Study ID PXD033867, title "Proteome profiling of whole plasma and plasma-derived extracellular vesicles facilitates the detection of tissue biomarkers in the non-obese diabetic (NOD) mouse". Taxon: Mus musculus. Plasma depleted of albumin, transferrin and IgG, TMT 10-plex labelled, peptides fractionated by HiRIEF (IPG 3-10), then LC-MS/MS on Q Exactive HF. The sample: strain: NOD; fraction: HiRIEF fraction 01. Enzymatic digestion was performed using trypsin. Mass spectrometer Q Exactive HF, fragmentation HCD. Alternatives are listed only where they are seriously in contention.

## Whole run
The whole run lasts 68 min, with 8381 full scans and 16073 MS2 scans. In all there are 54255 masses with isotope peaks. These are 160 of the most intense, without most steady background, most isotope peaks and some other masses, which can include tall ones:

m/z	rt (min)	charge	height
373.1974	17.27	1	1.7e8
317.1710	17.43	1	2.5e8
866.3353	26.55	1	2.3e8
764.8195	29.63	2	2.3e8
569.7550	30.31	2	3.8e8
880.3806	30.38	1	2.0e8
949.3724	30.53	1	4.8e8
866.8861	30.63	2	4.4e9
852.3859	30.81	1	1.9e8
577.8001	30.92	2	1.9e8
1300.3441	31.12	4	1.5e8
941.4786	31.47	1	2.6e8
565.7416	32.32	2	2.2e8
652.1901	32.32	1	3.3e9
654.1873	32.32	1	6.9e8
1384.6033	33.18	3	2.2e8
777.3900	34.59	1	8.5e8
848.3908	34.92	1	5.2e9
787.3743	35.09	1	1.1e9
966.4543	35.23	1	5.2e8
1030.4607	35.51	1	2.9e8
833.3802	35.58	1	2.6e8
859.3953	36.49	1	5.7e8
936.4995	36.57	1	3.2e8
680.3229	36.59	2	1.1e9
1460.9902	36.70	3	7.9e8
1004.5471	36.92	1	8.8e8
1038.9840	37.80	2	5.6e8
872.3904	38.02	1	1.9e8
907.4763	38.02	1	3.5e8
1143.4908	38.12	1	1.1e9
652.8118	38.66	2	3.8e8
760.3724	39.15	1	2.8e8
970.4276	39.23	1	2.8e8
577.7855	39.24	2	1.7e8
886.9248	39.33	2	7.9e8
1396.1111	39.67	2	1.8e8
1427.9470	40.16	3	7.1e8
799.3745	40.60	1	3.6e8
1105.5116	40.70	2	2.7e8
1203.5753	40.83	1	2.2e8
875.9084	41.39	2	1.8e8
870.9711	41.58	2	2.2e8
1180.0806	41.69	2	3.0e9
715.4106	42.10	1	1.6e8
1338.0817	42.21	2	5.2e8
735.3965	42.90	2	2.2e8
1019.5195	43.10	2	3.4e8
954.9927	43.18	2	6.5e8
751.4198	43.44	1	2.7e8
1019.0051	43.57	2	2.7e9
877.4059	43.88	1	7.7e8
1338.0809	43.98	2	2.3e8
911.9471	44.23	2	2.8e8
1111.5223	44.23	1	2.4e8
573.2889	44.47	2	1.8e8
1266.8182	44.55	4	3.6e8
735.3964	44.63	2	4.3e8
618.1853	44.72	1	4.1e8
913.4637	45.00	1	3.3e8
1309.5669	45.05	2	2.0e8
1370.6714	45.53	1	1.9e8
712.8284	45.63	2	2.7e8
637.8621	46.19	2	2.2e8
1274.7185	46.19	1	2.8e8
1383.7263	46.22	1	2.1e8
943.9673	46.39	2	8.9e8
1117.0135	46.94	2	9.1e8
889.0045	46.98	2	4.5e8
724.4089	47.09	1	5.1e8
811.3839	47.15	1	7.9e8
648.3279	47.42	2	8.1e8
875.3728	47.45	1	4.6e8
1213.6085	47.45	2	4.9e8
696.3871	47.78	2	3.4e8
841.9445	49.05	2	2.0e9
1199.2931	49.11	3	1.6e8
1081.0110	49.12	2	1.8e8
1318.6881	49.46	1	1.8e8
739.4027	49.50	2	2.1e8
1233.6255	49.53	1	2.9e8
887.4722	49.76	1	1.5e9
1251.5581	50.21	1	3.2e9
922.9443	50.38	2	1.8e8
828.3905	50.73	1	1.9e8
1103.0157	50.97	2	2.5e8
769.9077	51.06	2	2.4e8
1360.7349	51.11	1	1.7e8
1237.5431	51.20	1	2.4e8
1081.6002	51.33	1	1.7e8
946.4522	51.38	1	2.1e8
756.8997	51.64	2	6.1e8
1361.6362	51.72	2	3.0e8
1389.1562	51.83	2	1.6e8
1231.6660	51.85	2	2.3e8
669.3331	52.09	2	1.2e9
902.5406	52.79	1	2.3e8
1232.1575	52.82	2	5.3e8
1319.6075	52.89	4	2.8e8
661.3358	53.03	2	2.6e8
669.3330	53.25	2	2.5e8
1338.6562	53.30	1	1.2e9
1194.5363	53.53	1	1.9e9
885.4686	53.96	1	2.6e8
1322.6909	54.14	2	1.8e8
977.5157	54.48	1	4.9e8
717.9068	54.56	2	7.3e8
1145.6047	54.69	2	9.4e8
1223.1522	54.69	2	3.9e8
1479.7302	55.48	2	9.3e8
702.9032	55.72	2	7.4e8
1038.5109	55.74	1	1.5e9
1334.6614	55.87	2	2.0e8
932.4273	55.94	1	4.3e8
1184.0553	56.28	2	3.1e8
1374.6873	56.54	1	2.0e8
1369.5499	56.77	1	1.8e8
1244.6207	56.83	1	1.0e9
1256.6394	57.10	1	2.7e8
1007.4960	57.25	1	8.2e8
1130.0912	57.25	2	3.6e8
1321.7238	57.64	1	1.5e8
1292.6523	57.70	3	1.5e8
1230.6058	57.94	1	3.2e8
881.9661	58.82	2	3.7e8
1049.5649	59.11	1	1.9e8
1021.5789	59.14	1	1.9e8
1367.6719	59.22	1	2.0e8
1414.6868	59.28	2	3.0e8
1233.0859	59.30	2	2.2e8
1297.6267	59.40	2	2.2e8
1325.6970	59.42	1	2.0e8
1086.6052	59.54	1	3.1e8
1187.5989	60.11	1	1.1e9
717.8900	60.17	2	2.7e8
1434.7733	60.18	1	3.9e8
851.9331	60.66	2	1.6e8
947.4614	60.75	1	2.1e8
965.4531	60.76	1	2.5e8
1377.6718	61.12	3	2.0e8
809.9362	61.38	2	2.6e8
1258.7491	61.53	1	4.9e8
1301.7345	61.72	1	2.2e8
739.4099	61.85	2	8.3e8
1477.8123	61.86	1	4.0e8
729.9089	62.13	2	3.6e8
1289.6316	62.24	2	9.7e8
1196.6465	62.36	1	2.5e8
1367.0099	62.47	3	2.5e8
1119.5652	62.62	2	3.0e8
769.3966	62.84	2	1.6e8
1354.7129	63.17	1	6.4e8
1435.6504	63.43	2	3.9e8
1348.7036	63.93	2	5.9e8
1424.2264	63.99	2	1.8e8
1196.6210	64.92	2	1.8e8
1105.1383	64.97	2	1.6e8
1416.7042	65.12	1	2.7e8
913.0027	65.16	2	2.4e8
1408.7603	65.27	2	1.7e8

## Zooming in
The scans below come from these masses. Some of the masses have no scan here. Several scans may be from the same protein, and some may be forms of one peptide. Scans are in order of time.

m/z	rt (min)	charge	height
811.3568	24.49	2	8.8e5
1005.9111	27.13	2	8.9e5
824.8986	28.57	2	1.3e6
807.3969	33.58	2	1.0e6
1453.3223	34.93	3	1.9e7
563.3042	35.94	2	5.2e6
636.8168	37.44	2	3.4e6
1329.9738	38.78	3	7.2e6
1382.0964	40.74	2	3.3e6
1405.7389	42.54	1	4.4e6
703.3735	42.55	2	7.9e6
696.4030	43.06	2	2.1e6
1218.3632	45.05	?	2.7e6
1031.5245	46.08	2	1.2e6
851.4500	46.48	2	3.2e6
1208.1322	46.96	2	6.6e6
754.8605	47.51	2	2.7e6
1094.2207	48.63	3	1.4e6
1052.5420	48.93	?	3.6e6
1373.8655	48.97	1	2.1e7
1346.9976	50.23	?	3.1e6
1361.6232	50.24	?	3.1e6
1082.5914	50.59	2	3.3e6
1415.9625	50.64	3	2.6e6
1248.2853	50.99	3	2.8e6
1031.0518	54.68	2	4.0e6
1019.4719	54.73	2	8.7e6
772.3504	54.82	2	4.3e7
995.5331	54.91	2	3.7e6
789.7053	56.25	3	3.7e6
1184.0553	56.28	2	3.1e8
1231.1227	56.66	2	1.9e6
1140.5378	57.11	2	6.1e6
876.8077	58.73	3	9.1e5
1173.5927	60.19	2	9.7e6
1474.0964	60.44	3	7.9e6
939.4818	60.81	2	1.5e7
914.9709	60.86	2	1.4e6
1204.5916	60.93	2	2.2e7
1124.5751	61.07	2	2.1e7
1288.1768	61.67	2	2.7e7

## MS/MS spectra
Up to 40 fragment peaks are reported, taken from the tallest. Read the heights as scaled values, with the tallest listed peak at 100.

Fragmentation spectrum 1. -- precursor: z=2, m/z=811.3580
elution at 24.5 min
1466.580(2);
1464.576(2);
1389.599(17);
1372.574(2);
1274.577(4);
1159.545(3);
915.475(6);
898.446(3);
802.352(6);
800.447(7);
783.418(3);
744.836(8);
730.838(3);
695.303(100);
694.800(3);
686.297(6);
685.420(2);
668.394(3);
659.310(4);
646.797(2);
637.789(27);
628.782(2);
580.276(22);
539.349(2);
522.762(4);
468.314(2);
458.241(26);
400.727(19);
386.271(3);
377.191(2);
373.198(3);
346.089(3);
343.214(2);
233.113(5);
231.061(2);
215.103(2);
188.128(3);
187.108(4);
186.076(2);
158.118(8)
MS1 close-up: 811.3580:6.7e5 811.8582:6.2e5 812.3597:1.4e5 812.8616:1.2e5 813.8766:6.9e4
Peak assignments: 695.303: b10^2+ | 637.789: b9^2+ | 458.241: b6^2+ | 580.276: b8^2+ | 1389.599: b10 | 744.836: b11^2+ | 800.447: b5 | 686.297: b10-H2O^2+ | 915.475: b6 | 802.352: precursor-H2O^2+ | 233.113: y2 | 522.762: b7^2+ | 1274.577: b9 | 898.446: b6-NH3 | 1159.545: b8 | 386.271: b1 | 346.089: int. DDD | 783.418: b5-NH3 | 668.394: b4-NH3 | 685.420: b4 | 231.061: int. DD | 539.349: b3-NH3 | 215.103: y2-H2O | 1372.574: b10-NH3 | 628.782: b9-H2O^2+ | 468.314: b2-NH3
Rank 1: [+229.1629]-RVAEDDEDDDVD
Reliability: confident

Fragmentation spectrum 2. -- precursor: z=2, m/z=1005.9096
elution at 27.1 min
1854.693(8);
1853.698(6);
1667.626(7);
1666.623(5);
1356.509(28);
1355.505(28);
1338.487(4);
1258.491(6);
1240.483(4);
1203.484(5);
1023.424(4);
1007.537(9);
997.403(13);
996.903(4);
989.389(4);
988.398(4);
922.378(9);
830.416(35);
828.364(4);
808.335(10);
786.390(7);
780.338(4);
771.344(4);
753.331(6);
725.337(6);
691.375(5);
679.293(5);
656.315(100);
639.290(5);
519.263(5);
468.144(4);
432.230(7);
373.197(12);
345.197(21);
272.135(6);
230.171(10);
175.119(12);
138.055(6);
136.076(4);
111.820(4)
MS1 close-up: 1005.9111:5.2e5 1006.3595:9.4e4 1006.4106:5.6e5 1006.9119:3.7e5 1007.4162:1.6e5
Peak assignments: 656.315: y5 | 1356.509: b10 iso1 | 1355.505: b10 | 345.197: b1 | 997.403: precursor-NH3^2+ | 175.119: y1 | 808.335: b5 | 230.171: cleaved tag | 922.378: b6 | 1667.626: y14 iso1 | 432.230: b2 | 272.135: y2-NH3 | 679.293: b4 | 519.263: b3 | 639.290: y5-NH3 | 1203.484: y10 | 1666.623: y14 | 1023.424: b7 | 136.076: imm. Y | 988.398: y8 | 771.344: y6 | 1240.483: b9 | 780.338: a5 | 996.903: precursor-H2O^2+ | 1338.487: b10-NH3 | 828.364: y7
Rank 1: [+229.1629]-DSSC[+57.0215]ENTC[+57.0215]GN[+0.9840]GFYNR
Reliability: confident

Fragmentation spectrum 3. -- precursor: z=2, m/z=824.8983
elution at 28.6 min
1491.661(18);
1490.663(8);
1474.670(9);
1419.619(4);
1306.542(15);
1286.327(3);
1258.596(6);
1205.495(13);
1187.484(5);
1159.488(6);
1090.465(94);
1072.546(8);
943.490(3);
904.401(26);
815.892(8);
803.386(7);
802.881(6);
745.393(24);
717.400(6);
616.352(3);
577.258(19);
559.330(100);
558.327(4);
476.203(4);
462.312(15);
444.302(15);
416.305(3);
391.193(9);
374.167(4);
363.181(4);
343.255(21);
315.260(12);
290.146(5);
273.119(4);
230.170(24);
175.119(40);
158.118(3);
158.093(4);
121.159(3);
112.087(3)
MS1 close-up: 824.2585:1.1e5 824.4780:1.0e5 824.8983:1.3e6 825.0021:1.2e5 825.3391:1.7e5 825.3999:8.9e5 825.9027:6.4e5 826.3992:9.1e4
Peak assignments: 559.330: b3 | 1090.465: y10 | 175.119: y1 | 904.401: y8 | 745.393: b5 | 230.170: cleaved tag | 343.255: b1 | 577.258: y5 | 1306.542: y12 | 444.302: b2 | 1205.495: y11 | 315.260: a1 | 391.193: y3 | 1474.670: b12 | 1072.546: b8 | 815.892: precursor-H2O^2+ | 717.400: a5 | 1258.596: b10 | 290.146: y2 | 1187.484: y11-H2O | 158.093: y1-NH3 | 273.119: y2-NH3 | 374.167: y3-NH3 | 616.352: b4 | 112.087: imm. R-NH3 | 416.305: a2 | 943.490: b7
Rank 1: [+229.1629]-LTDGEPTEGETDR
Reliability: confident

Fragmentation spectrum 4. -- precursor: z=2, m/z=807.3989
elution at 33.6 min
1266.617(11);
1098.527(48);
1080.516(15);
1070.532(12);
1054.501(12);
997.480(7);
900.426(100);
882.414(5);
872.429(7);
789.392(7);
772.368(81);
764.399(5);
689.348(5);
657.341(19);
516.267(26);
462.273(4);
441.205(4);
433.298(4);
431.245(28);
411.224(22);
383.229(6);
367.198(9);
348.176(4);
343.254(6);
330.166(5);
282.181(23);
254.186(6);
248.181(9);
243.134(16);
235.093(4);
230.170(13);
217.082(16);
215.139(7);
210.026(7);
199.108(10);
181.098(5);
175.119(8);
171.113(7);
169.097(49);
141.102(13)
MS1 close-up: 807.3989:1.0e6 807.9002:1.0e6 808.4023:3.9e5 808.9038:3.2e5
Peak assignments: 900.426: b6 | 772.368: b5 | 169.097: int. PA | 1098.527: b8 | 431.245: b2 | 516.267: y5 | 282.181: int. PAI | 411.224: int. PAIE | 657.341: b4 | 243.134: int. IE | 217.082: y2-H2O | 1080.516: b8-H2O | 230.170: cleaved tag | 141.102: int. PA-CO | 1070.532: a8 | 1266.617: b10 | 199.108: int. PT | 367.198: int. PTPA | 171.113: int. PT-CO | 872.429: a6 | 997.480: b7 | 215.139: int. IE-CO | 383.229: int. TPAI | 181.098: int. PT-H2O | 882.414: b6-H2O | 330.166: y3-H2O | 348.176: y3 | 235.093: y2
Rank 1: [+229.1629]-SNPEDQPTPAIES
Reliability: confident

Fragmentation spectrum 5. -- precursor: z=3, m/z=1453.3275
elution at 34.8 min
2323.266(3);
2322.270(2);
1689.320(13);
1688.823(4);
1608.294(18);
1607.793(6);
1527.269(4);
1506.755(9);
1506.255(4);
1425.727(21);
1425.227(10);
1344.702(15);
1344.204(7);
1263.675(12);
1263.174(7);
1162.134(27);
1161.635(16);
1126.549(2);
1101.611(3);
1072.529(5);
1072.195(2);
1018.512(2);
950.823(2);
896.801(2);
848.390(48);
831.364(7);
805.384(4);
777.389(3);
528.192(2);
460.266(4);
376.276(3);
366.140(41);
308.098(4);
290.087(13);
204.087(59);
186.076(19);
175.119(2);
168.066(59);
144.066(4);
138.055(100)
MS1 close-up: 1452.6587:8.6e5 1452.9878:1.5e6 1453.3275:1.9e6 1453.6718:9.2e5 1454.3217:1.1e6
Peak assignments: no assignments
Rank 1: unassigned

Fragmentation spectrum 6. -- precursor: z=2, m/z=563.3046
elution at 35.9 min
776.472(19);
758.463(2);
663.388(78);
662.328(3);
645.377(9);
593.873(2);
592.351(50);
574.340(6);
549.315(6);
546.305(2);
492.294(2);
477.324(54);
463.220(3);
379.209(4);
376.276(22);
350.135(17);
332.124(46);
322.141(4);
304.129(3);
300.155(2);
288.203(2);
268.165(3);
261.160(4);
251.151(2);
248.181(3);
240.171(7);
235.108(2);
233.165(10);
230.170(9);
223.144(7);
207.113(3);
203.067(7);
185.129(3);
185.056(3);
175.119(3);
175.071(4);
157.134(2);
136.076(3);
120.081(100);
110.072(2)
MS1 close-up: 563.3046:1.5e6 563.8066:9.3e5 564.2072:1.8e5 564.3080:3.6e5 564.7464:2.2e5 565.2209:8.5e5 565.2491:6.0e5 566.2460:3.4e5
Peak assignments: 120.081: imm. F | 663.388: y4 | 477.324: y2 | 592.351: y3 | 332.124: b3-H2O | 376.276: y1 | 776.472: y5 | 350.135: b3 | 233.165: int. FL-CO | 230.170: cleaved tag | 645.377: y4-H2O | 203.067: b2 | 574.340: y3-H2O | 261.160: int. FL | 175.071: a2 | 322.141: a3 | 185.056: b2-H2O | 463.220: b4 | 185.129: int. LA | 207.113: int. SF-CO | 235.108: int. SF | 157.134: int. LA-CO | 300.155: int. LAD | 758.463: y5-H2O
Rank 1: DSFLADTK[+229.1629]
Reliability: confident

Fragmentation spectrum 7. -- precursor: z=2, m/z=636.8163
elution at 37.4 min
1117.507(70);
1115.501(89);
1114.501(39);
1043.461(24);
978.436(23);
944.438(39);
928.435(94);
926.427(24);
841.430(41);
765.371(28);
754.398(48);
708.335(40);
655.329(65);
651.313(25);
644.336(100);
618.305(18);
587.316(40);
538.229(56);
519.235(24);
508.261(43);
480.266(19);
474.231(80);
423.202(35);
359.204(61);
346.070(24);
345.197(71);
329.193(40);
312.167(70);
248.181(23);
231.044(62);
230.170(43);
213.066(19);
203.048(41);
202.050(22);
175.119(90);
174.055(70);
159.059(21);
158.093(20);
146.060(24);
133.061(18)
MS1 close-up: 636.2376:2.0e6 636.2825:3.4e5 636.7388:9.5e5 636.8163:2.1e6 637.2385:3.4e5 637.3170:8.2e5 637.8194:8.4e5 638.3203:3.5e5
Peak assignments: 928.435: y8 | 175.119: y1 | 345.197: b1 | 312.167: y3-NH3 | 655.329: b3 | 754.398: b4 | 508.261: b2 | 230.170: cleaved tag | 841.430: b5 | 329.193: y3 | 944.438: b6 | 765.371: y7 | 926.427: b6-H2O | 519.235: y5 | 158.093: y1-NH3 | 480.266: a2 | 618.305: y6
Rank 1: [+229.1629]-DYFVSCPGR
Reliability: confident

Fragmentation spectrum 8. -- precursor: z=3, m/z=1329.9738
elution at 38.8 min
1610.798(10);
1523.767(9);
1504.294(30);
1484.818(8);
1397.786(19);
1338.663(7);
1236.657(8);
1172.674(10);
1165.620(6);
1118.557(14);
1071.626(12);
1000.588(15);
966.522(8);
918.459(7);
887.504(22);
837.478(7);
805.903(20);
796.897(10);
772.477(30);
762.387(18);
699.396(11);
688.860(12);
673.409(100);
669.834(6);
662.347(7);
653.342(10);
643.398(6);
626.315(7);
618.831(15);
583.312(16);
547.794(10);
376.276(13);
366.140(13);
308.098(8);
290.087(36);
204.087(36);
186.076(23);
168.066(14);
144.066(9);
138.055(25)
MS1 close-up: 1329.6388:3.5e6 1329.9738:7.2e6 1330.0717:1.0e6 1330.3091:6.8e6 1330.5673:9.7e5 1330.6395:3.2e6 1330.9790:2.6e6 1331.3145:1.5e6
Peak assignments: no assignments
Rank 1: unknown

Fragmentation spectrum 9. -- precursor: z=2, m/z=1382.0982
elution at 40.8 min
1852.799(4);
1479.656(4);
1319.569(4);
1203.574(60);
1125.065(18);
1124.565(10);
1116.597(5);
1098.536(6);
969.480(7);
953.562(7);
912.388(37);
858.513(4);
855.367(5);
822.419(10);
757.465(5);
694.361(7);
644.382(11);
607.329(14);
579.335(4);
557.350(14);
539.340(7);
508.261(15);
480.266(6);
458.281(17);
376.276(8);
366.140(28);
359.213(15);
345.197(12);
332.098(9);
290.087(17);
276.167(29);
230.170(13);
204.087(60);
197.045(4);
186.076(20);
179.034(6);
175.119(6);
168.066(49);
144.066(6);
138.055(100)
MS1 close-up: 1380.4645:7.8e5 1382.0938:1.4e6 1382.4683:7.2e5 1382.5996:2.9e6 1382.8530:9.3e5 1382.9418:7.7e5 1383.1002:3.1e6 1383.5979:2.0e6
Peak assignments: 912.388: y7 | 276.167: y2 | 458.281: b2 | 359.213: b1 | 230.170: cleaved tag | 175.119: y1 | 1479.656: b11
Rank 1: [+229.1629]-EVASLTEEC[+57.0215]C[+57.0215]AEGADPTC[+57.0215]YDTR
Reliability: tentative

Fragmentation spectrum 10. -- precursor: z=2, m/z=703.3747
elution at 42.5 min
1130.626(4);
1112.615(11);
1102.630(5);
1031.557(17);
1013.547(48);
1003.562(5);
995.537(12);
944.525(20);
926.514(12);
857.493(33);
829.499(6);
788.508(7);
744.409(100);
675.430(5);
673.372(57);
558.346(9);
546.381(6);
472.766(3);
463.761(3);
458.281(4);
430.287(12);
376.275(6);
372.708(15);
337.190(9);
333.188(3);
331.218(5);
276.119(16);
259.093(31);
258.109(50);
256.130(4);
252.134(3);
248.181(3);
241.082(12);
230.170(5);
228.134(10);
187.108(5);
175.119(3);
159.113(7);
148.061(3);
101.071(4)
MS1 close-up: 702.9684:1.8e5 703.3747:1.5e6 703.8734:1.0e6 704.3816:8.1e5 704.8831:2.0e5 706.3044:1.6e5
Peak assignments: 744.409: b5 | 673.372: b4 | 258.109: y2-H2O | 1013.547: b8-H2O | 857.493: b6 | 259.093: y2-NH3 | 944.525: b7 | 1031.557: b8 | 276.119: y2 | 926.514: b7-H2O | 430.287: b2 | 1112.615: b9-H2O | 228.134: int. VQ | 558.346: b3 | 159.113: int. SV-CO | 829.499: a6 | 187.108: int. SV | 230.170: cleaved tag | 1102.630: a9 | 331.218: b1 | 1003.562: a8 | 1130.626: b9 | 101.071: imm. Q | 148.061: y1
Rank 1: [+229.1629]-TVQDALSSVQE
Reliability: confident

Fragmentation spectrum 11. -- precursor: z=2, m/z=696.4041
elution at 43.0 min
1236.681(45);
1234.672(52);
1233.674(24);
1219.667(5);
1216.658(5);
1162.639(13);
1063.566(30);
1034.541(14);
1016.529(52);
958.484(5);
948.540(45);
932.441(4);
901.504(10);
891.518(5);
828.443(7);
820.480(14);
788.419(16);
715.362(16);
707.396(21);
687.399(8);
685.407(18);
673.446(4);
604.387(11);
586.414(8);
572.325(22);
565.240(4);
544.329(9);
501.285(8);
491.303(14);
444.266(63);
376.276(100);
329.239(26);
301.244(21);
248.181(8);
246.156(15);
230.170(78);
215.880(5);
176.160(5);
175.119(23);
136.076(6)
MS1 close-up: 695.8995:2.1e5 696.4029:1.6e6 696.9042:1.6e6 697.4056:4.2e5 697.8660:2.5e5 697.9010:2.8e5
Peak assignments: 376.276: y1 | 230.170: cleaved tag | 444.266: b2 | 1016.529: b8 | 948.540: y7 | 1063.566: y8 | 329.239: b1 | 572.325: b4 | 301.244: a1 | 707.396: y4 | 685.407: b5 | 788.419: b6 | 491.303: y2 | 820.480: y5 | 604.387: y3 | 901.504: b7 | 544.329: a4 | 687.399: precursor-H2O^2+ | 501.285: b3 | 891.518: y6
Rank 1: [+229.1629]-VDGALCLDK[+229.1629]
Reliability: confident

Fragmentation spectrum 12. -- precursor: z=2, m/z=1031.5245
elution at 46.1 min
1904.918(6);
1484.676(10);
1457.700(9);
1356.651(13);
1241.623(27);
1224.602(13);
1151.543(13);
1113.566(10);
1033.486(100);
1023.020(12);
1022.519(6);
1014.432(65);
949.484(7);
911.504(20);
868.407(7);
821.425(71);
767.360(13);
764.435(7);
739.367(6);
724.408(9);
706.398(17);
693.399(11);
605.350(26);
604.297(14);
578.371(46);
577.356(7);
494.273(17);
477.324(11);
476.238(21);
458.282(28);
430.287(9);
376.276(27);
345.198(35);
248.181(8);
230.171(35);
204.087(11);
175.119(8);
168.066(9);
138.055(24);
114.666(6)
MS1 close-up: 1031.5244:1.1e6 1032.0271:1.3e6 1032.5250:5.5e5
Peak assignments: 821.425: b5 | 578.371: y3 | 230.171: cleaved tag | 345.198: b1 | 458.282: b2 | 376.276: y1 | 1241.623: y9 | 605.350: b3 | 911.504: y6 | 706.398: b4 | 1151.543: b8 | 1356.651: y10 | 1224.602: y9-NH3 | 1023.020: precursor-H2O^2+ iso1 | 477.324: y2 | 693.399: y4 | 1113.566: y8 | 1484.676: b11 | 430.287: a2 | 1457.700: y11 | 949.484: b6 | 577.356: a3 | 764.435: y5 | 1022.519: precursor-H2O^2+
Rank 1: [+229.1629]-DLFTN[+0.9840]QSDFADTTK[+229.1629]
Reliability: confident

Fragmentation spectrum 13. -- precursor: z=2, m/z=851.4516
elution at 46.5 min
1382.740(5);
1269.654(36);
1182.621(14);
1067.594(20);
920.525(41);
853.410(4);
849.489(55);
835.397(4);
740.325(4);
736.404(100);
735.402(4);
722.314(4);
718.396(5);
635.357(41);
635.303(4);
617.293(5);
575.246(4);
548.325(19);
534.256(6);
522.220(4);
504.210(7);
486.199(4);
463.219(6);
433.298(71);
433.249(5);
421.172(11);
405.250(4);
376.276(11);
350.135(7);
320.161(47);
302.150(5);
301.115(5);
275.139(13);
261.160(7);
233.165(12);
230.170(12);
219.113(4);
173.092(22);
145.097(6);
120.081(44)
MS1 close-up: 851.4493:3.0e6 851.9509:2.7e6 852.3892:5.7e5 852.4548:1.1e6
Peak assignments: 736.404: y5 | 433.298: y2 | 849.489: y6 | 320.161: b3 | 120.081: imm. F | 635.357: y4 | 920.525: y7 | 1269.654: y10 | 173.092: b2 | 1067.594: y8 | 548.325: y3 | 1182.621: y9 | 230.170: cleaved tag | 233.165: int. FI-CO | 376.276: y1 | 421.172: int. SDFA | 261.160: int. FI | 350.135: int. SDF | 145.097: a2 | 463.219: int. FISD | 433.249: b4 | 617.293: b6-H2O | 718.396: y5-H2O | 1382.740: y11 | 302.150: b3-H2O | 219.113: int. AF | 853.410: b8 | 405.250: a4 | 835.397: b8-H2O | 635.303: b6
Rank 1: TAFISDFAITSDGK[+229.1629]
Reliability: confident

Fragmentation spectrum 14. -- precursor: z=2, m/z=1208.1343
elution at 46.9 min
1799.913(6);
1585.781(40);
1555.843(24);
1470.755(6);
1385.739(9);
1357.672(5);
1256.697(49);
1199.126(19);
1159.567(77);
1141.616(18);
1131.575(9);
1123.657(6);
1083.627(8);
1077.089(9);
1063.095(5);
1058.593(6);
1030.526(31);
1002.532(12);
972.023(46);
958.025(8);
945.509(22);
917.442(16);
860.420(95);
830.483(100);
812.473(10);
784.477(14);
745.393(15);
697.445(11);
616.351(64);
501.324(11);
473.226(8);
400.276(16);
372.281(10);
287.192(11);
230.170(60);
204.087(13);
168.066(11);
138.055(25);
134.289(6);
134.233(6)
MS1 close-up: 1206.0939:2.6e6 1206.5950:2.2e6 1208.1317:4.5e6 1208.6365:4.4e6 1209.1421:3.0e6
Peak assignments: 830.483: y5 | 860.420: b6 | 1159.567: b9 | 616.351: b4 | 230.170: cleaved tag | 1256.697: y9 | 972.023: b14^2+ | 1585.781: b13 | 1030.526: b8 | 1555.843: y12 | 945.509: y6 | 1199.126: precursor-H2O^2+ | 1141.616: b17^2+ | 400.276: b2 | 917.442: b7 | 745.393: b5 | 784.477: int. PTIDK[+229.1629] | 1002.532: a8 | 501.324: b3 | 287.192: b1 | 697.445: int. K[+229.1629]PLE | 372.281: a2 | 812.473: y5-H2O | 1131.575: a9 | 1077.089: b16^2+ | 1385.739: y10 | 473.226: y4 | 1058.593: y7 | 1470.755: b12 | 1799.913: y14 | 1357.672: b11
Rank 1: [+229.1629]-GLTDEDGLEPTIDK[+229.1629]PLED
Reliability: confident

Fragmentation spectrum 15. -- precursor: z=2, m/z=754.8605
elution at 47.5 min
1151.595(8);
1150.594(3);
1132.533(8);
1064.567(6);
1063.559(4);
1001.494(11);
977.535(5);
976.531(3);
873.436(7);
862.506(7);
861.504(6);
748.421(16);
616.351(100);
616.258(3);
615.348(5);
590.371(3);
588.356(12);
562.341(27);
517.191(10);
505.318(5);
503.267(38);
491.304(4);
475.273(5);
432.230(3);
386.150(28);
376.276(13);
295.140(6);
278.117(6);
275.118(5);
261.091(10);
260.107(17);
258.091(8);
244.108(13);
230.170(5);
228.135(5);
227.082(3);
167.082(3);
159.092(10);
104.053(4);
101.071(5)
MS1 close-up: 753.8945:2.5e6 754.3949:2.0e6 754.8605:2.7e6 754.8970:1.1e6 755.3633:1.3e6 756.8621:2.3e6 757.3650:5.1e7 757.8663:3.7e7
Peak assignments: 616.351: b4 | 503.267: b3 | 386.150: int. PC[+57.0215]Q | 260.107: y2-H2O | 588.356: a4 | 1001.494: b7 | 517.191: int. PC[+57.0215]QM | 261.091: y2-NH3 | 1132.533: b8 | 258.091: int. PC[+57.0215] | 873.436: b6 | 278.117: y2 | 230.170: cleaved tag | 101.071: imm. Q | 228.135: int. VQ | 475.273: a3 | 104.053: imm. M | 432.230: b2 | 616.258: int. PC[+57.0215]QMV
Rank 1: [+229.1629]-DSAIPC[+57.0215]QMVQM
Reliability: confident

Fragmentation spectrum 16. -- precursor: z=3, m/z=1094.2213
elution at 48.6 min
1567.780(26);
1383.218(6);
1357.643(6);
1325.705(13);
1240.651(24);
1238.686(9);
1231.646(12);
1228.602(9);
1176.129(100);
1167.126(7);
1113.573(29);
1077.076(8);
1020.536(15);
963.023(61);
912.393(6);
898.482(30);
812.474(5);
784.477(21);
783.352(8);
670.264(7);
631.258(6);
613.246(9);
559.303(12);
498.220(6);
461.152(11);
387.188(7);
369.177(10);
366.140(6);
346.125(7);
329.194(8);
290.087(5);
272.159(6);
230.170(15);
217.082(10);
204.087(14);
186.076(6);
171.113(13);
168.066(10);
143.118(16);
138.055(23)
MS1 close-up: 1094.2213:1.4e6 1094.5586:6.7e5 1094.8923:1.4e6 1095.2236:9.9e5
Peak assignments: 1176.129: y19^2+ | 963.023: y15^2+ | 898.482: y8 | 1113.573: y10 | 1567.780: y14 | 1240.651: y20^2+ | 784.477: int. PTIDK[+229.1629] | 143.118: a2 | 230.170: cleaved tag | 1020.536: y16^2+ | 171.113: b2 | 1325.705: y22^2+ | 559.303: y5 | 1231.646: y20-H2O^2+ | 461.152: int. TDED | 217.082: int. TD | 369.177: b4-H2O | 1228.602: y11 | 613.246: b6-H2O | 329.194: y3 | 783.352: b8-H2O | 1077.076: y17^2+ | 1167.126: y19-H2O^2+ | 670.264: b7-H2O | 346.125: int. TDE | 387.188: b4 | 1383.218: y23^2+ | 498.220: b5-H2O | 912.393: b9-H2O | 1357.643: y12 | 631.258: b6 | 272.159: b3
Rank 1: GLTDEDGLEPTIDK[+229.1629]PLEDSQPLEMVGPR
Reliability: confident

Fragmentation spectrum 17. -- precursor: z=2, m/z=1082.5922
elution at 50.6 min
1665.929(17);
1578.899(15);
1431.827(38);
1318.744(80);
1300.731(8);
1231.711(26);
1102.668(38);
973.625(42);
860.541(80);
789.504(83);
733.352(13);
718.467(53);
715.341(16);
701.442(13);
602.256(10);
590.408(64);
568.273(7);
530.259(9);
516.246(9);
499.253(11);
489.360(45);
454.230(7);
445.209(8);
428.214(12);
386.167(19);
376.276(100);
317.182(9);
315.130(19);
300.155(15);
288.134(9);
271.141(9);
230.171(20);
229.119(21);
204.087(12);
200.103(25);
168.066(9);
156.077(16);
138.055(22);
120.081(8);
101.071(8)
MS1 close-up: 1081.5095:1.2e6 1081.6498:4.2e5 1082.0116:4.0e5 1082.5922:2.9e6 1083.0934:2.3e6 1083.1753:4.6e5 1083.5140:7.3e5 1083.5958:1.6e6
Peak assignments: 376.276: y1 | 789.504: y5 | 1318.744: y10 | 860.541: y6 | 590.408: y3 | 718.467: y4 | 489.360: y2 | 973.625: y7 | 1102.668: y8 | 1431.827: y11 | 1231.711: y9 | 200.103: int. AQ | 229.119: b2 | 230.171: cleaved tag | 315.130: int. DAQ | 386.167: int. DAQA | 1665.929: y13 | 715.341: b7-H2O | 1578.899: y12 | 300.155: b3 | 701.442: y4-NH3 | 733.352: b7 | 428.214: b4 | 499.253: b5 | 271.141: int. AQA | 101.071: imm. Q | 120.081: imm. F | 1300.731: y10-H2O | 568.273: b6-H2O
Rank 1: LDAQASFLSEELAAQTIK[+229.1629]
Reliability: confident

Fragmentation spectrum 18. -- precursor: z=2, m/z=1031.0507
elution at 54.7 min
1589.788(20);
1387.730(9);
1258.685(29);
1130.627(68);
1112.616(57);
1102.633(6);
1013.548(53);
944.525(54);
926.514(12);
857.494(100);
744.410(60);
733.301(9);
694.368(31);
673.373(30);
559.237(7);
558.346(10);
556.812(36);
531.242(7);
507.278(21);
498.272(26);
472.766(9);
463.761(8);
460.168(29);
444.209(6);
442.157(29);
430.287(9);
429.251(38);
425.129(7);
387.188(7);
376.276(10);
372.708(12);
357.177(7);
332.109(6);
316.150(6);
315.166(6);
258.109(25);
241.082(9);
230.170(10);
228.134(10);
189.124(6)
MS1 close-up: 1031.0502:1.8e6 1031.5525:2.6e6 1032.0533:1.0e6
Compared with scan 10, this peptide measures about 655.35 Da heavier. The peaks in common include that scan's b2, b3, b4, b5, b6, b7 and b9.
Peak assignments: 857.494: b6 | 1130.627: b9 | 744.410: b5 | 1112.616: b9-H2O | 944.525: b7 | 1013.548: b8-H2O | 673.373: b4 | 460.168: int. QESD | 1258.685: b10 | 258.109: int. QE | 1589.788: b13 | 926.514: b7-H2O | 230.170: cleaved tag | 228.134: int. VQ | 558.346: b3 | 430.287: b2 | 1387.730: b11 | 357.177: int. VQE | 387.188: int. DALS | 316.150: int. SDI | 189.124: y2 | 332.109: int. ESD | 444.209: int. SVQE | 1102.633: a9 | 315.166: int. SVQ
Rank 1: [+229.1629]-TVQDALSSVQESDIAVVA
Reliability: confident

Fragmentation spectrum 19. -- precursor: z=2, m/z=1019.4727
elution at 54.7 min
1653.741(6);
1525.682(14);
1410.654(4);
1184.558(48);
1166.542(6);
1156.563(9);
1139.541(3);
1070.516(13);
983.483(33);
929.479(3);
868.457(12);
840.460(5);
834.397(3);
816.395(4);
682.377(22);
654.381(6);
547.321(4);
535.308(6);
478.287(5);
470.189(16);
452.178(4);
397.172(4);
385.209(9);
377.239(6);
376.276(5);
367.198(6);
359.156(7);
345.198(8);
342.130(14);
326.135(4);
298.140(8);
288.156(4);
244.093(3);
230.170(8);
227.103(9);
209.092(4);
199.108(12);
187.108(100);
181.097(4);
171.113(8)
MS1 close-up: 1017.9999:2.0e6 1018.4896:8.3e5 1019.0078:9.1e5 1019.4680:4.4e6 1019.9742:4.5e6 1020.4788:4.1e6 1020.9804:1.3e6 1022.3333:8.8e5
Peak assignments: 187.108: y2 | 1184.558: b8 | 983.483: b6 | 682.377: b4 | 470.189: int. PEDQ | 342.130: int. PED | 1525.682: b11 | 1070.516: b7 | 199.108: int. PT | 868.457: b5 | 1156.563: a8 | 385.209: y4 | 227.103: int. PE | 230.170: cleaved tag | 171.113: int. PT-CO | 1653.741: b12 | 1166.542: b8-H2O | 654.381: a4 | 377.239: b1 | 535.308: b3 | 367.198: y4-H2O | 478.287: b2 | 840.460: a5 | 181.097: int. PT-H2O | 288.156: y3 | 209.092: int. PE-H2O | 1410.654: b10 | 244.093: int. DQ
Rank 1: [+229.1629]-FTGFWDSNPEDQPTPA
Reliability: confident

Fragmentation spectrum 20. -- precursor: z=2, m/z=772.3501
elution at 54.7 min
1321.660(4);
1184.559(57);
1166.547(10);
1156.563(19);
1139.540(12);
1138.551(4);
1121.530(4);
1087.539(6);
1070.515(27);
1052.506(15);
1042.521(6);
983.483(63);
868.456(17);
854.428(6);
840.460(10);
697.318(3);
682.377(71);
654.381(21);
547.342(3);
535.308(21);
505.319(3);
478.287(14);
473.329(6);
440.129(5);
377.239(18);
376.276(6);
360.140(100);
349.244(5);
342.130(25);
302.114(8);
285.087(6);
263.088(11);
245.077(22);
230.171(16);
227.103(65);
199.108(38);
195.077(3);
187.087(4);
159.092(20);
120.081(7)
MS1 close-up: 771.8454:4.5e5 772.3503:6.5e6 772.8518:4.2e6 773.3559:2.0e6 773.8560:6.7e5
Compared with scan 19, the neutral mass is about 494.25 Da lighter. Recurring here: that scan's b1, b2, b3, b4, b5, b6, b7 and b8.
Peak assignments: 360.140: y3 | 682.377: b4 | 227.103: int. PE | 983.483: b6 | 1184.559: b8 | 199.108: int. PE-CO | 1070.515: b7 | 342.130: y3-H2O | 245.077: y2-H2O | 654.381: a4 | 535.308: b3 | 159.092: imm. W | 1156.563: a8 | 377.239: b1 | 868.456: b5 | 230.171: cleaved tag | 1052.506: b7-H2O | 478.287: b2 | 263.088: y2 | 1166.547: b8-H2O | 840.460: a5 | 302.114: int. WD | 120.081: imm. F | 1042.521: a7 | 349.244: a1
Rank 1: [+229.1629]-FTGFWDSNPED
Reliability: confident

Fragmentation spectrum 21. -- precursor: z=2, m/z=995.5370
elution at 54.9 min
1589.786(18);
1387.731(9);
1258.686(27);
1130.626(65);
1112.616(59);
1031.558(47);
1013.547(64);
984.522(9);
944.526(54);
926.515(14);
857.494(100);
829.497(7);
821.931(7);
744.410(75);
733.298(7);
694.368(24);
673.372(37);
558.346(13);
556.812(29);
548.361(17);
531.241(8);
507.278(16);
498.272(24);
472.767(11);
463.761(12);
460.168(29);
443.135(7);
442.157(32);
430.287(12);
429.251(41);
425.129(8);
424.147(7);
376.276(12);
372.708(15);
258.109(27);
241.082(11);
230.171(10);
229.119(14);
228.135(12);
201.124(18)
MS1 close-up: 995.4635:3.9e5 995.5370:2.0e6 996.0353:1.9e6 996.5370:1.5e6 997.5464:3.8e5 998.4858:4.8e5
Against scan 18, the neutral mass is about 71.03 Da lighter. The peaks in common include that scan's b4, b5, b6, b7, b9, b10, b11 and b13.
Peak assignments: 857.494: b6 | 744.410: b5 | 1130.626: b9 | 1013.547: b8-H2O | 1112.616: b9-H2O | 944.526: b7 | 1031.558: b8 | 673.372: b4 | 460.168: int. QESD | 258.109: int. QE | 1258.686: b10 | 1589.786: b13 | 201.124: int. LS | 926.515: b7-H2O | 229.119: int. DI | 558.346: b3 | 228.135: int. VQ | 430.287: b2 | 230.171: cleaved tag | 1387.731: b11 | 829.497: a6
Rank 1: [+229.1629]-TVQDALSSVQESDIAVV
Reliability: confident

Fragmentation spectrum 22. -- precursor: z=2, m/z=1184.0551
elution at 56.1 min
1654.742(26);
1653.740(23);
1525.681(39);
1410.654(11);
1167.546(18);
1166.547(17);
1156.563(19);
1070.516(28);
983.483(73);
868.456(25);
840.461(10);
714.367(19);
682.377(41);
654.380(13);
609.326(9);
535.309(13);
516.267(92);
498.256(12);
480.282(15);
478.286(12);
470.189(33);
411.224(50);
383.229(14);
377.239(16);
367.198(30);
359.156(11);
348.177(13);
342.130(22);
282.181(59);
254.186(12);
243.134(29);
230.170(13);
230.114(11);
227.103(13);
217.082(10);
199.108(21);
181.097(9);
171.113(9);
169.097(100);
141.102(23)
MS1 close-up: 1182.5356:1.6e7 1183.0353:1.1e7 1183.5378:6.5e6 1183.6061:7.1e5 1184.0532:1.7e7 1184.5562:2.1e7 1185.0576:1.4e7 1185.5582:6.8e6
Compared with scan 19, the neutral mass is about 329.16 Da heavier. Recurring here: scan 19's b3, b4, b5, b6, b7, b10, b11 and b12. Shifted by that mass: scan 19's y2 to 516.267 (y5 here), y4 to 714.367 (y7 here).
Peak assignments: 169.097: int. PA | 516.267: y5 | 983.483: b6 | 282.181: int. PAI | 411.224: int. PAIE | 682.377: b4 | 1525.681: b11 | 470.189: int. PEDQ | 367.198: int. PTPA | 243.134: int. IE | 1070.516: b7 | 1654.742: b12 iso1 | 868.456: b5 | 141.102: int. PA-CO | 1653.740: b12 | 342.130: int. PED | 199.108: int. PT | 714.367: y7 | 1167.546: b8-H2O iso1 | 1166.547: b8-H2O | 377.239: b1 | 480.282: int. PTPAI | 383.229: int. TPAI | 348.177: y3 | 227.103: int. PE | 654.380: a4 | 535.309: b3 | 230.170: cleaved tag | 478.286: b2 | 498.256: y5-H2O | 1410.654: b10 | 217.082: y2-H2O | 840.461: a5 | 609.326: int. PTPAIE | 171.113: int. PT-CO | 181.097: int. PT-H2O
Rank 1: [+229.1629]-FTGFWDSNPEDQPTPAIES
Reliability: confident

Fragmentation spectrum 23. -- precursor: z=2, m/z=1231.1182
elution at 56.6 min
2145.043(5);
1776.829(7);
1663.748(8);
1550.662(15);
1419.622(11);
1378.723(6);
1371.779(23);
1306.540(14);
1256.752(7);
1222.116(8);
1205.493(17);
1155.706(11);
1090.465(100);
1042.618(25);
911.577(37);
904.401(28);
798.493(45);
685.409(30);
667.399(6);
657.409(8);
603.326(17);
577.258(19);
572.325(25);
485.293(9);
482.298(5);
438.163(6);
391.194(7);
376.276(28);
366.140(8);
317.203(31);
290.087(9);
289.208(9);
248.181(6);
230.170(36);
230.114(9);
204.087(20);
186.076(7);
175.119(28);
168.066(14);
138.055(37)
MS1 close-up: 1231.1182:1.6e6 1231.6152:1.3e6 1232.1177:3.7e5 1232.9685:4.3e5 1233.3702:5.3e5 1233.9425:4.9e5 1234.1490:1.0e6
Relative to scan 3, the neutral mass is about 812.44 Da heavier. Shared peaks include that scan's y1, y3, y5, y8, y10, y11 and y12. Shifted by that mass: that scan's b1 to 1155.706 (b9 here), b2 to 1256.752 (b10 here), b3 to 1371.779 (b11 here).
Peak assignments: 1090.465: y10 | 798.493: b6 | 911.577: b7 | 230.170: cleaved tag | 317.203: b1 | 685.409: b5 | 904.401: y8 | 175.119: y1 | 1042.618: b8 | 572.325: b4 | 1371.779: b11 | 577.258: y5 | 1205.493: y11 | 1550.662: y14 | 1306.540: y12 | 1419.622: y13 | 1155.706: b9 | 485.293: b3 | 289.208: a1 | 1663.748: y15 | 657.409: a5 | 1222.116: precursor-H2O^2+ | 1776.829: y16 | 1256.752: b10 | 391.194: y3 | 667.399: b5-H2O | 2145.043: y20 | 482.298: int. PASIL
Rank 1: [+229.1629]-SPASILIMLTDGEPTEGETDR
Reliability: confident

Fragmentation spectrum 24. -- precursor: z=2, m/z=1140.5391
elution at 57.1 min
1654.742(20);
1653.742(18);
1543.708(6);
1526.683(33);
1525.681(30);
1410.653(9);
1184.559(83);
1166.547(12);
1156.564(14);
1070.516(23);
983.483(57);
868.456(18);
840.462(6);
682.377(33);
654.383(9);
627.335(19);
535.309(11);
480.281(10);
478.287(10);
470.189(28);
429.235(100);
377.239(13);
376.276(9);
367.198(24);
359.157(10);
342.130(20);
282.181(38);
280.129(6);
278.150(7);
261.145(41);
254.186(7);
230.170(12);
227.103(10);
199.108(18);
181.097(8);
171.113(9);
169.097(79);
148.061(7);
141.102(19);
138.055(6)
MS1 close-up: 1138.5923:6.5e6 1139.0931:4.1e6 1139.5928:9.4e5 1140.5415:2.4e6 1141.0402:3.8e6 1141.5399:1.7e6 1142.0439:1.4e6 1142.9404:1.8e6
Relative to scan 22, this peptide measures about 87.03 Da lighter. Recurring here: that scan's b3, b4, b5, b6, b7, b10, b11 and b12. Moved by the same mass: that scan's y3 to 261.145 (y2 here), y5 to 429.235 (y4 here), y7 to 627.335 (y6 here).
Peak assignments: 429.235: y4 | 1184.559: b8 | 169.097: int. PA | 983.483: b6 | 261.145: y2 | 282.181: int. PAI | 682.377: b4 | 1526.683: b11 iso1 | 1525.681: b11 | 470.189: int. PEDQ | 367.198: int. PTPA | 1070.516: b7 | 342.130: int. PED | 1654.742: b12 iso1 | 141.102: int. PA-CO | 627.335: y6 | 199.108: int. PT | 868.456: b5 | 1653.742: b12 | 1156.564: a8 | 377.239: b1 | 1166.547: b8-H2O | 230.170: cleaved tag | 535.309: b3 | 227.103: int. PE | 478.287: b2 | 480.281: int. PTPAI | 1410.653: b10 | 171.113: int. PT-CO | 654.383: a4 | 181.097: int. PT-H2O | 148.061: y1 | 840.462: a5
Rank 1: [+229.1629]-FTGFWDSNPEDQPTPAIE
Reliability: confident

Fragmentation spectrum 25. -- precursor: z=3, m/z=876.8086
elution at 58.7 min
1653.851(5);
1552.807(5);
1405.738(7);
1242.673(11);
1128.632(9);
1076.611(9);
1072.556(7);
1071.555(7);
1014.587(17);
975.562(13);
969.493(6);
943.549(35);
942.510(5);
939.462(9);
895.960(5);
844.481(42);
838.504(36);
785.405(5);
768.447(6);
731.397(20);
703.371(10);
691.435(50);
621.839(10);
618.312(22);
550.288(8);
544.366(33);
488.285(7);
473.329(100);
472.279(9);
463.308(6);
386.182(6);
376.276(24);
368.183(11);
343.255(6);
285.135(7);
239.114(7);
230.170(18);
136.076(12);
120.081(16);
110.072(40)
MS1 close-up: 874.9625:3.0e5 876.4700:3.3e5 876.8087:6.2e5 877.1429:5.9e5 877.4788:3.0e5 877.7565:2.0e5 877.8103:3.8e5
Peak assignments: 473.329: y2 | 691.435: y4 | 844.481: b5 | 110.072: imm. H | 838.504: y5 | 943.549: b6 | 544.366: y3 | 376.276: y1 | 618.312: b3 | 731.397: b4 | 230.170: cleaved tag | 1014.587: b7 | 120.081: imm. F | 975.562: y6 | 136.076: imm. Y | 1242.673: b9 | 1076.611: y7 | 1128.632: b8 | 285.135: int. HF | 488.285: y6^2+ | 1405.738: b10 | 239.114: int. TH | 386.182: int. FTH | 969.493: b14^2+ | 343.255: b1 | 1653.851: b12 | 1552.807: b11 | 895.960: b13^2+
Rank 1: [+229.1629]-LC[+57.0215]DLLVANNYFTHFFAPK[+229.1629]
Reliability: confident

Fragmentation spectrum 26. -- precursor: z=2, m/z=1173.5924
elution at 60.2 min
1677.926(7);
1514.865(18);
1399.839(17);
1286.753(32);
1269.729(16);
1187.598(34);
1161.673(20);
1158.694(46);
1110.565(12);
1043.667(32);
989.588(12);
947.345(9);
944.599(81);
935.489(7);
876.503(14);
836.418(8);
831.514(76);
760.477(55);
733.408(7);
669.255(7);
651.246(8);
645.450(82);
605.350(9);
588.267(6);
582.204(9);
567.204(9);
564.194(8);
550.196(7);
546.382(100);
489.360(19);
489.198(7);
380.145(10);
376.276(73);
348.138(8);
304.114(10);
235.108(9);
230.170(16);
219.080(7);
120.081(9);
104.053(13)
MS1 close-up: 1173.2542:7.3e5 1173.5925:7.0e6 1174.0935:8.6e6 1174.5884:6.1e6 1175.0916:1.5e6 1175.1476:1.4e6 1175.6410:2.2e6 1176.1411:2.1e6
Peak assignments: 546.382: y3 | 645.450: y4 | 944.599: y7 | 831.514: y6 | 376.276: y1 | 760.477: y5 | 1158.694: y9 | 1043.667: y8 | 1286.753: y10 | 489.360: y2 | 1514.865: y12 | 1399.839: y11 | 230.170: cleaved tag | 1269.729: y10-NH3 | 104.053: imm. M | 380.145: int. DTY | 304.114: int. SDT | 947.345: b8 | 235.108: b2 | 120.081: imm. F | 651.246: b6-H2O | 348.138: b3-H2O | 669.255: b6 | 1677.926: y13 | 550.196: b5-H2O | 219.080: int. SM
Rank 1: FSMSDTYDLQDVLADVGIK[+229.1629]
Reliability: confident

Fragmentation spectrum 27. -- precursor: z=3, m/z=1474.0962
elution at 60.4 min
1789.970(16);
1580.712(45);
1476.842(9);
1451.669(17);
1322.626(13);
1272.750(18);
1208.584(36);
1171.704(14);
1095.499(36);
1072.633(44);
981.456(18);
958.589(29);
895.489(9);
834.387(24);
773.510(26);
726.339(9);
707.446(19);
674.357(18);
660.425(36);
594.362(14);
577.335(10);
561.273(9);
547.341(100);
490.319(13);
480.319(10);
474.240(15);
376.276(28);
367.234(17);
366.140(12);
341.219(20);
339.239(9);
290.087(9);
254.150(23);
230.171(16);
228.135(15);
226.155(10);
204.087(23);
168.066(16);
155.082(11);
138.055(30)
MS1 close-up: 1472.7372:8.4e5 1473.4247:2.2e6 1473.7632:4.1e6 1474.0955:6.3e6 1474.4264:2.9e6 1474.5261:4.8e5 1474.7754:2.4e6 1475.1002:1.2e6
Peak assignments: 547.341: y3 | 1580.712: b11 | 1072.633: y8 | 1095.499: b7 | 1208.584: b8 | 660.425: y4 | 958.589: y7 | 376.276: y1 | 773.510: y5 | 834.387: b5 | 254.150: int. PGV | 341.219: int. ILN | 981.456: b6 | 674.357: b4 | 1272.750: y10 | 1451.669: b10 | 367.234: int. PGVI | 1789.970: y15 | 230.171: cleaved tag | 474.240: b2 | 228.135: int. NI | 594.362: int. PGVILN | 1171.704: y9 | 490.319: y2 | 1322.626: b9 | 155.082: int. PG | 480.319: int. PGVIL | 895.489: y15^2+ | 1476.842: y12 | 561.273: b3
Rank 1: [+229.1629]-EDSLC[+57.0215]FNINEEPGVILNLVQDPDTGFTVNGQLIGNK[+229.1629] via the M+2 peak
Reliability: fairly confident

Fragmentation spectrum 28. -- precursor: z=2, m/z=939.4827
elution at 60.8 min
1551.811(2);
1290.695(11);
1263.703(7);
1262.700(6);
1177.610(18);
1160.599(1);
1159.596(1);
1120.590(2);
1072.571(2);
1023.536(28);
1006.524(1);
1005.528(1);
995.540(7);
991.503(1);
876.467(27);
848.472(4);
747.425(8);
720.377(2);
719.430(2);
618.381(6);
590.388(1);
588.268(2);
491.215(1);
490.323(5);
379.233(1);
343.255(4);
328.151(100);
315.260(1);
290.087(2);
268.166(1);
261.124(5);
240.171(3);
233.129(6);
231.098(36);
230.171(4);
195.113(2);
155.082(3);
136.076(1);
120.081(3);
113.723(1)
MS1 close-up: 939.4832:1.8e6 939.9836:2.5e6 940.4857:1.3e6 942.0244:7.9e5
Peak assignments: 328.151: y3 | 231.098: y2 | 1023.536: b6 | 876.467: b5 | 1177.610: b8 | 1290.695: b9 | 747.425: b4 | 995.540: a6 | 1263.703: a9 iso1 | 1262.700: a9 | 233.129: int. PY-CO | 618.381: b3 | 261.124: int. PY | 490.323: b2 | 343.255: b1 | 848.472: a5 | 230.171: cleaved tag | 120.081: imm. F | 155.082: int. PG | 195.113: int. PP | 719.430: a4 | 1120.590: b7 | 588.268: y5 | 136.076: imm. Y | 268.166: int. PGI | 315.260: a1 | 590.388: a3 | 491.215: y4 | 1006.524: b6-H2O iso1 | 1005.528: b6-H2O | 1160.599: b8-H2O iso1 | 1159.596: b8-H2O
Rank 1: [+229.1629]-LFQEEFPGIPYPPD
Reliability: confident

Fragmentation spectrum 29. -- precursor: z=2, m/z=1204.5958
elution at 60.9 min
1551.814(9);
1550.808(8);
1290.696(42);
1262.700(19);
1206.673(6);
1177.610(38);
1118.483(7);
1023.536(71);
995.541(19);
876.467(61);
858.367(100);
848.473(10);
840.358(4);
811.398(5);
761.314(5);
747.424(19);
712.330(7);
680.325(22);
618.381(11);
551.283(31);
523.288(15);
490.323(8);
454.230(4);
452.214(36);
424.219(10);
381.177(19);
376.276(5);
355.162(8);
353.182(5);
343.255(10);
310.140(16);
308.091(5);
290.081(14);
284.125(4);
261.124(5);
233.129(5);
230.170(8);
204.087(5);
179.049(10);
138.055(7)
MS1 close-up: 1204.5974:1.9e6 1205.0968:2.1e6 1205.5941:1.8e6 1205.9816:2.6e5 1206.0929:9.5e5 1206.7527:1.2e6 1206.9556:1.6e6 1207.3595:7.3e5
Compared with scan 28, this peptide measures about 530.23 Da heavier. Shared peaks include that scan's b1, b2, b3, b4, b5, b6, b8 and b9. Moved by the same mass: that scan's y2 to 761.314 (y7 here), y3 to 858.367 (y8 here), y5 to 1118.483 (y10 here).
Peak assignments: 858.367: y8 | 1023.536: b6 | 876.467: b5 | 1290.696: b9 | 1177.610: b8 | 452.214: int. PPDAA | 551.283: int. PPDAAV | 381.177: int. PPDA | 1262.700: a9 | 747.424: b4 | 995.541: a6 | 310.140: int. PPD | 290.081: y2-H2O | 618.381: b3 | 179.049: y1 | 343.255: b1 | 848.473: a5 | 1551.814: b11 iso1 | 1550.808: b11 | 355.162: int. PDAA | 230.170: cleaved tag | 490.323: b2 | 1118.483: y10 | 761.314: y7 | 233.129: int. PY-CO | 261.124: int. PY | 308.091: y2 | 840.358: y8-H2O | 284.125: int. PDA | 454.230: int. PDAAV
Rank 1: [+229.1629]-LFQEEFPGIPYPPDAAVEC[+57.0215]
Reliability: confident

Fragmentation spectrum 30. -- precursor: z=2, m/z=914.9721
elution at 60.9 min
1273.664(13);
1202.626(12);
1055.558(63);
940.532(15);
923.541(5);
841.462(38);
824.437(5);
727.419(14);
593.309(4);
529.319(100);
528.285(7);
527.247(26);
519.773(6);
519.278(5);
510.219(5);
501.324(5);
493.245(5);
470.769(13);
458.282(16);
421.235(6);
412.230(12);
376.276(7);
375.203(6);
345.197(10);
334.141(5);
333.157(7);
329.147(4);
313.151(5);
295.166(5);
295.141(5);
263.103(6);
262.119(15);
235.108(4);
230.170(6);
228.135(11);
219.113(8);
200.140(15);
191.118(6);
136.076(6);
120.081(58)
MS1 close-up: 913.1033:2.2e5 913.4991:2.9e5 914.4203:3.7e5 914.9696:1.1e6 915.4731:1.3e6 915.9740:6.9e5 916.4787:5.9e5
Peak assignments: 529.319: b3 | 1055.558: b8 | 120.081: imm. F | 841.462: b6 | 527.247: int. PTNVD | 458.282: b2 | 200.140: int. NL-CO | 262.119: int. FN | 940.532: b7 | 727.419: b5 | 1273.664: b10 | 1202.626: b9 | 228.135: int. NL | 345.197: b1 | 219.113: int. FA | 333.157: int. AFN | 191.118: int. FA-CO | 230.170: cleaved tag | 263.103: int. DF | 375.203: int. FNL | 136.076: imm. Y | 295.141: int. PTN-H2O | 824.437: b6-NH3 | 295.166: y2 | 334.141: int. DFA | 313.151: int. PTN | 501.324: a3 | 329.147: int. NVD | 235.108: int. DF-CO
Rank 1: [+229.1629]-DLAPTNVDFAFNLY
Reliability: confident

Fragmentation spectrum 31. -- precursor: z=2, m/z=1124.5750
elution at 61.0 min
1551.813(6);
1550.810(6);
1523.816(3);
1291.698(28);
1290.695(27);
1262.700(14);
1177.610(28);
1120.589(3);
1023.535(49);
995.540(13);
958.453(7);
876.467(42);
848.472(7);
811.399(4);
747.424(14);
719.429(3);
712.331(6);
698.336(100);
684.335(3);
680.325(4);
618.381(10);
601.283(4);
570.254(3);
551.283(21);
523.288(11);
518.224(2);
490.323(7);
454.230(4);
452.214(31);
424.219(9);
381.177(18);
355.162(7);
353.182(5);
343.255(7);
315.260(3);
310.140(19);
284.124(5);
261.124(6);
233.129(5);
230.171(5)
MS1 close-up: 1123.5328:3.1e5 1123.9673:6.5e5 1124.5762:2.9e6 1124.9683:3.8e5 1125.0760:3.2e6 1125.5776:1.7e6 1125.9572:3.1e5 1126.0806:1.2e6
Compared with scan 29, the neutral mass is about 160.04 Da lighter. Recurring here: that scan's b2, b3, b4, b5, b6, b8, b9 and b11. Shifted by that mass: that scan's y7 to 601.283 (y6 here), y8 to 698.336 (y7 here), y10 to 958.453 (y9 here).
Peak assignments: 698.336: y7 | 1023.535: b6 | 876.467: b5 | 452.214: int. PPDAA | 1177.610: b8 | 1291.698: b9 iso1 | 1290.695: b9 | 551.283: int. PPDAAV | 310.140: int. PPD | 381.177: int. PPDA | 747.424: b4 | 1262.700: a9 | 995.540: a6 | 618.381: b3 | 848.472: a5 | 958.453: y9 | 343.255: b1 | 355.162: int. PDAA | 490.323: b2 | 1551.813: b11 iso1 | 1550.810: b11 | 261.124: int. PY | 230.171: cleaved tag | 233.129: int. PY-CO | 284.124: int. PDA | 601.283: y6 | 454.230: int. PDAAV | 680.325: y7-H2O | 719.429: a4 | 1120.589: b7 | 570.254: int. PYPPD | 315.260: a1
Rank 1: [+229.1629]-LFQEEFPGIPYPPDAAVE
Reliability: confident

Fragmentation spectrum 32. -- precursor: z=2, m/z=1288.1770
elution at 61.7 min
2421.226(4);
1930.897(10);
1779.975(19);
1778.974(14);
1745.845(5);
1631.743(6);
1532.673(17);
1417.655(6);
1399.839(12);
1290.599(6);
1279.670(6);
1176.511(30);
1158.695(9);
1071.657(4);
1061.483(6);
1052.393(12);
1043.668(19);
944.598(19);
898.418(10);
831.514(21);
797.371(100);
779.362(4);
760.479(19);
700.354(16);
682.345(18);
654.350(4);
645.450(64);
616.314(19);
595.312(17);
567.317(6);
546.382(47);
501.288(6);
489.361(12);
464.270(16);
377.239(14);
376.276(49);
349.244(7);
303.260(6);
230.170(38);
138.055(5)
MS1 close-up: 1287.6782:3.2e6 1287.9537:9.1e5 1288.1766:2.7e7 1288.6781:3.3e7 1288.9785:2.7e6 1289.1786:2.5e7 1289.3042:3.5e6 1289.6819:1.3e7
Relative to scan 26, this peptide measures about 229.17 Da heavier. The peaks in common include that scan's y3, y4, y5, y6, y7, y8, y9 and y11. Moved by the same mass: scan 26's b2 to 464.270, b6 to 898.418, b8 to 1176.511.
Peak assignments: 797.371: b5 | 645.450: y4 | 376.276: y1 | 546.382: y3 | 230.170: cleaved tag | 1176.511: b8 | 831.514: y6 | 760.479: y5 | 944.598: y7 | 1043.668: y8 | 1779.975: y14 iso1 | 682.345: b4 | 1532.673: b11 | 595.312: b3 | 464.270: b2 | 377.239: b1 | 1778.974: y14 | 1399.839: y11 | 489.361: y2 | 1930.897: b15 | 898.418: b6 | 1158.695: y9 | 349.244: a1 | 1631.743: b12 | 1417.655: b10 | 1061.483: b7 | 567.317: a3 | 1279.670: precursor-NH3^2+ | 654.350: a4 | 779.362: b5-H2O
Rank 1: [+229.1629]-FSMSDTYDLQDVLADVGIK[+229.1629]
Reliability: confident

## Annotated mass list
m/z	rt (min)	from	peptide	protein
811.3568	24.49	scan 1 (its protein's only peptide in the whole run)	[+229.1629]-RVAEDDEDDDVD	Ptma (rests on one peptide)
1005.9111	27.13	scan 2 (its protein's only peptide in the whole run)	[+229.1629]-DSSC[+57.0215]ENTC[+57.0215]GN[+0.9840]GFYNR	Fras1 (rests on one peptide)
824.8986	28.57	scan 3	[+229.1629]-LTDGEPTEGETDR	Itih1
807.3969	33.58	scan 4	[+229.1629]-SNPEDQPTPAIES	Apoc3
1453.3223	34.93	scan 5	unknown	-
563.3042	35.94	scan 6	DSFLADTK[+229.1629]	Serpina6
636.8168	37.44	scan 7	[+229.1629]-DYFVSCPGR	Hpx
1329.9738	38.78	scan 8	unknown	-
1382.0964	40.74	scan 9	[+229.1629]-EVASLTEEC[+57.0215]C[+57.0215]AEGADPTC[+57.0215]YDTR (only a guess)	-
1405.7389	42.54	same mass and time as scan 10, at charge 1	[+229.1629]-TVQDALSSVQE	Apoc3
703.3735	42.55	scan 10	[+229.1629]-TVQDALSSVQE	Apoc3
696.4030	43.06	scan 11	[+229.1629]-VDGALCLDK[+229.1629]	Hpx
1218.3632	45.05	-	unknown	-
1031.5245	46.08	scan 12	[+229.1629]-DLFTN[+0.9840]QSDFADTTK[+229.1629]	Serpina6
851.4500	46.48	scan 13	TAFISDFAITSDGK[+229.1629]	Itih1
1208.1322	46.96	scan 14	[+229.1629]-GLTDEDGLEPTIDK[+229.1629]PLED	Itih1
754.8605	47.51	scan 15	[+229.1629]-DSAIPC[+57.0215]QMVQM	Serpina6
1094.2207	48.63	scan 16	GLTDEDGLEPTIDK[+229.1629]PLEDSQPLEMVGPR	Itih1
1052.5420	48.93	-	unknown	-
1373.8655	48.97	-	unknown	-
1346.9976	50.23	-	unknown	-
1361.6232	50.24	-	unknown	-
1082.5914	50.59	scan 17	LDAQASFLSEELAAQTIK[+229.1629]	Itih1
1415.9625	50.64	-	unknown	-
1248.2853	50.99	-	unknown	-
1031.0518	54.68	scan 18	[+229.1629]-TVQDALSSVQESDIAVVA	Apoc3
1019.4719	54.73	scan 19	[+229.1629]-FTGFWDSNPEDQPTPA	Apoc3
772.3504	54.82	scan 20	[+229.1629]-FTGFWDSNPED	Apoc3
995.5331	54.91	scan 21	[+229.1629]-TVQDALSSVQESDIAVV	Apoc3
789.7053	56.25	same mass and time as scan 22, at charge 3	[+229.1629]-FTGFWDSNPEDQPTPAIES	Apoc3
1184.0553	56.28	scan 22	[+229.1629]-FTGFWDSNPEDQPTPAIES	Apoc3
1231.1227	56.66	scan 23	[+229.1629]-SPASILIMLTDGEPTEGETDR	Itih1
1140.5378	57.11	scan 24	[+229.1629]-FTGFWDSNPEDQPTPAIE	Apoc3
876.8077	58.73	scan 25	[+229.1629]-LC[+57.0215]DLLVANNYFTHFFAPK[+229.1629]	Itih1
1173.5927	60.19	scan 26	FSMSDTYDLQDVLADVGIK[+229.1629]	Serpina6
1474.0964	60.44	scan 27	[+229.1629]-EDSLC[+57.0215]FNINEEPGVILNLVQDPDTGFTVNGQLIGNK[+229.1629] via the M+2 peak	Itih1
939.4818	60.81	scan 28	[+229.1629]-LFQEEFPGIPYPPD	Hpx
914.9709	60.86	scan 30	[+229.1629]-DLAPTNVDFAFNLY	Serpina6
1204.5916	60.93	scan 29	[+229.1629]-LFQEEFPGIPYPPDAAVEC[+57.0215]	Hpx
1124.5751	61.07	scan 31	[+229.1629]-LFQEEFPGIPYPPDAAVE	Hpx
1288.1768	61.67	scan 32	[+229.1629]-FSMSDTYDLQDVLADVGIK[+229.1629]	Serpina6

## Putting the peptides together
- Scans 3, 13, 14, 16, 17, 23, 25 and 27: 8 peptides of Inter-alpha-trypsin inhibitor heavy chain H1 (Itih1, Q61702). These scans cover residues 91-104, 202-219, 264-281, 390-410, 610-637 and 679-714 of its 907 residues.
- Scans 4, 10, 18, 19, 20, 21, 22 and 24: 8 peptides of Apolipoprotein C-III (Apoc3, P33622). These scans cover residues 42-59 and 81-99 of its 99 residues.
- Scans 6, 12, 15, 26, 30 and 32: 5 peptides of Corticosteroid-binding globulin (Serpina6, Q06770). These scans cover residues 33-46, 134-141, 238-248 and 297-329 of its 397 residues.
- Scans 7, 11, 28, 29 and 31: 5 peptides of Hemopexin (Hpx, Q91X72). These scans cover residues 130-148, 225-233 and 401-409 of its 460 residues.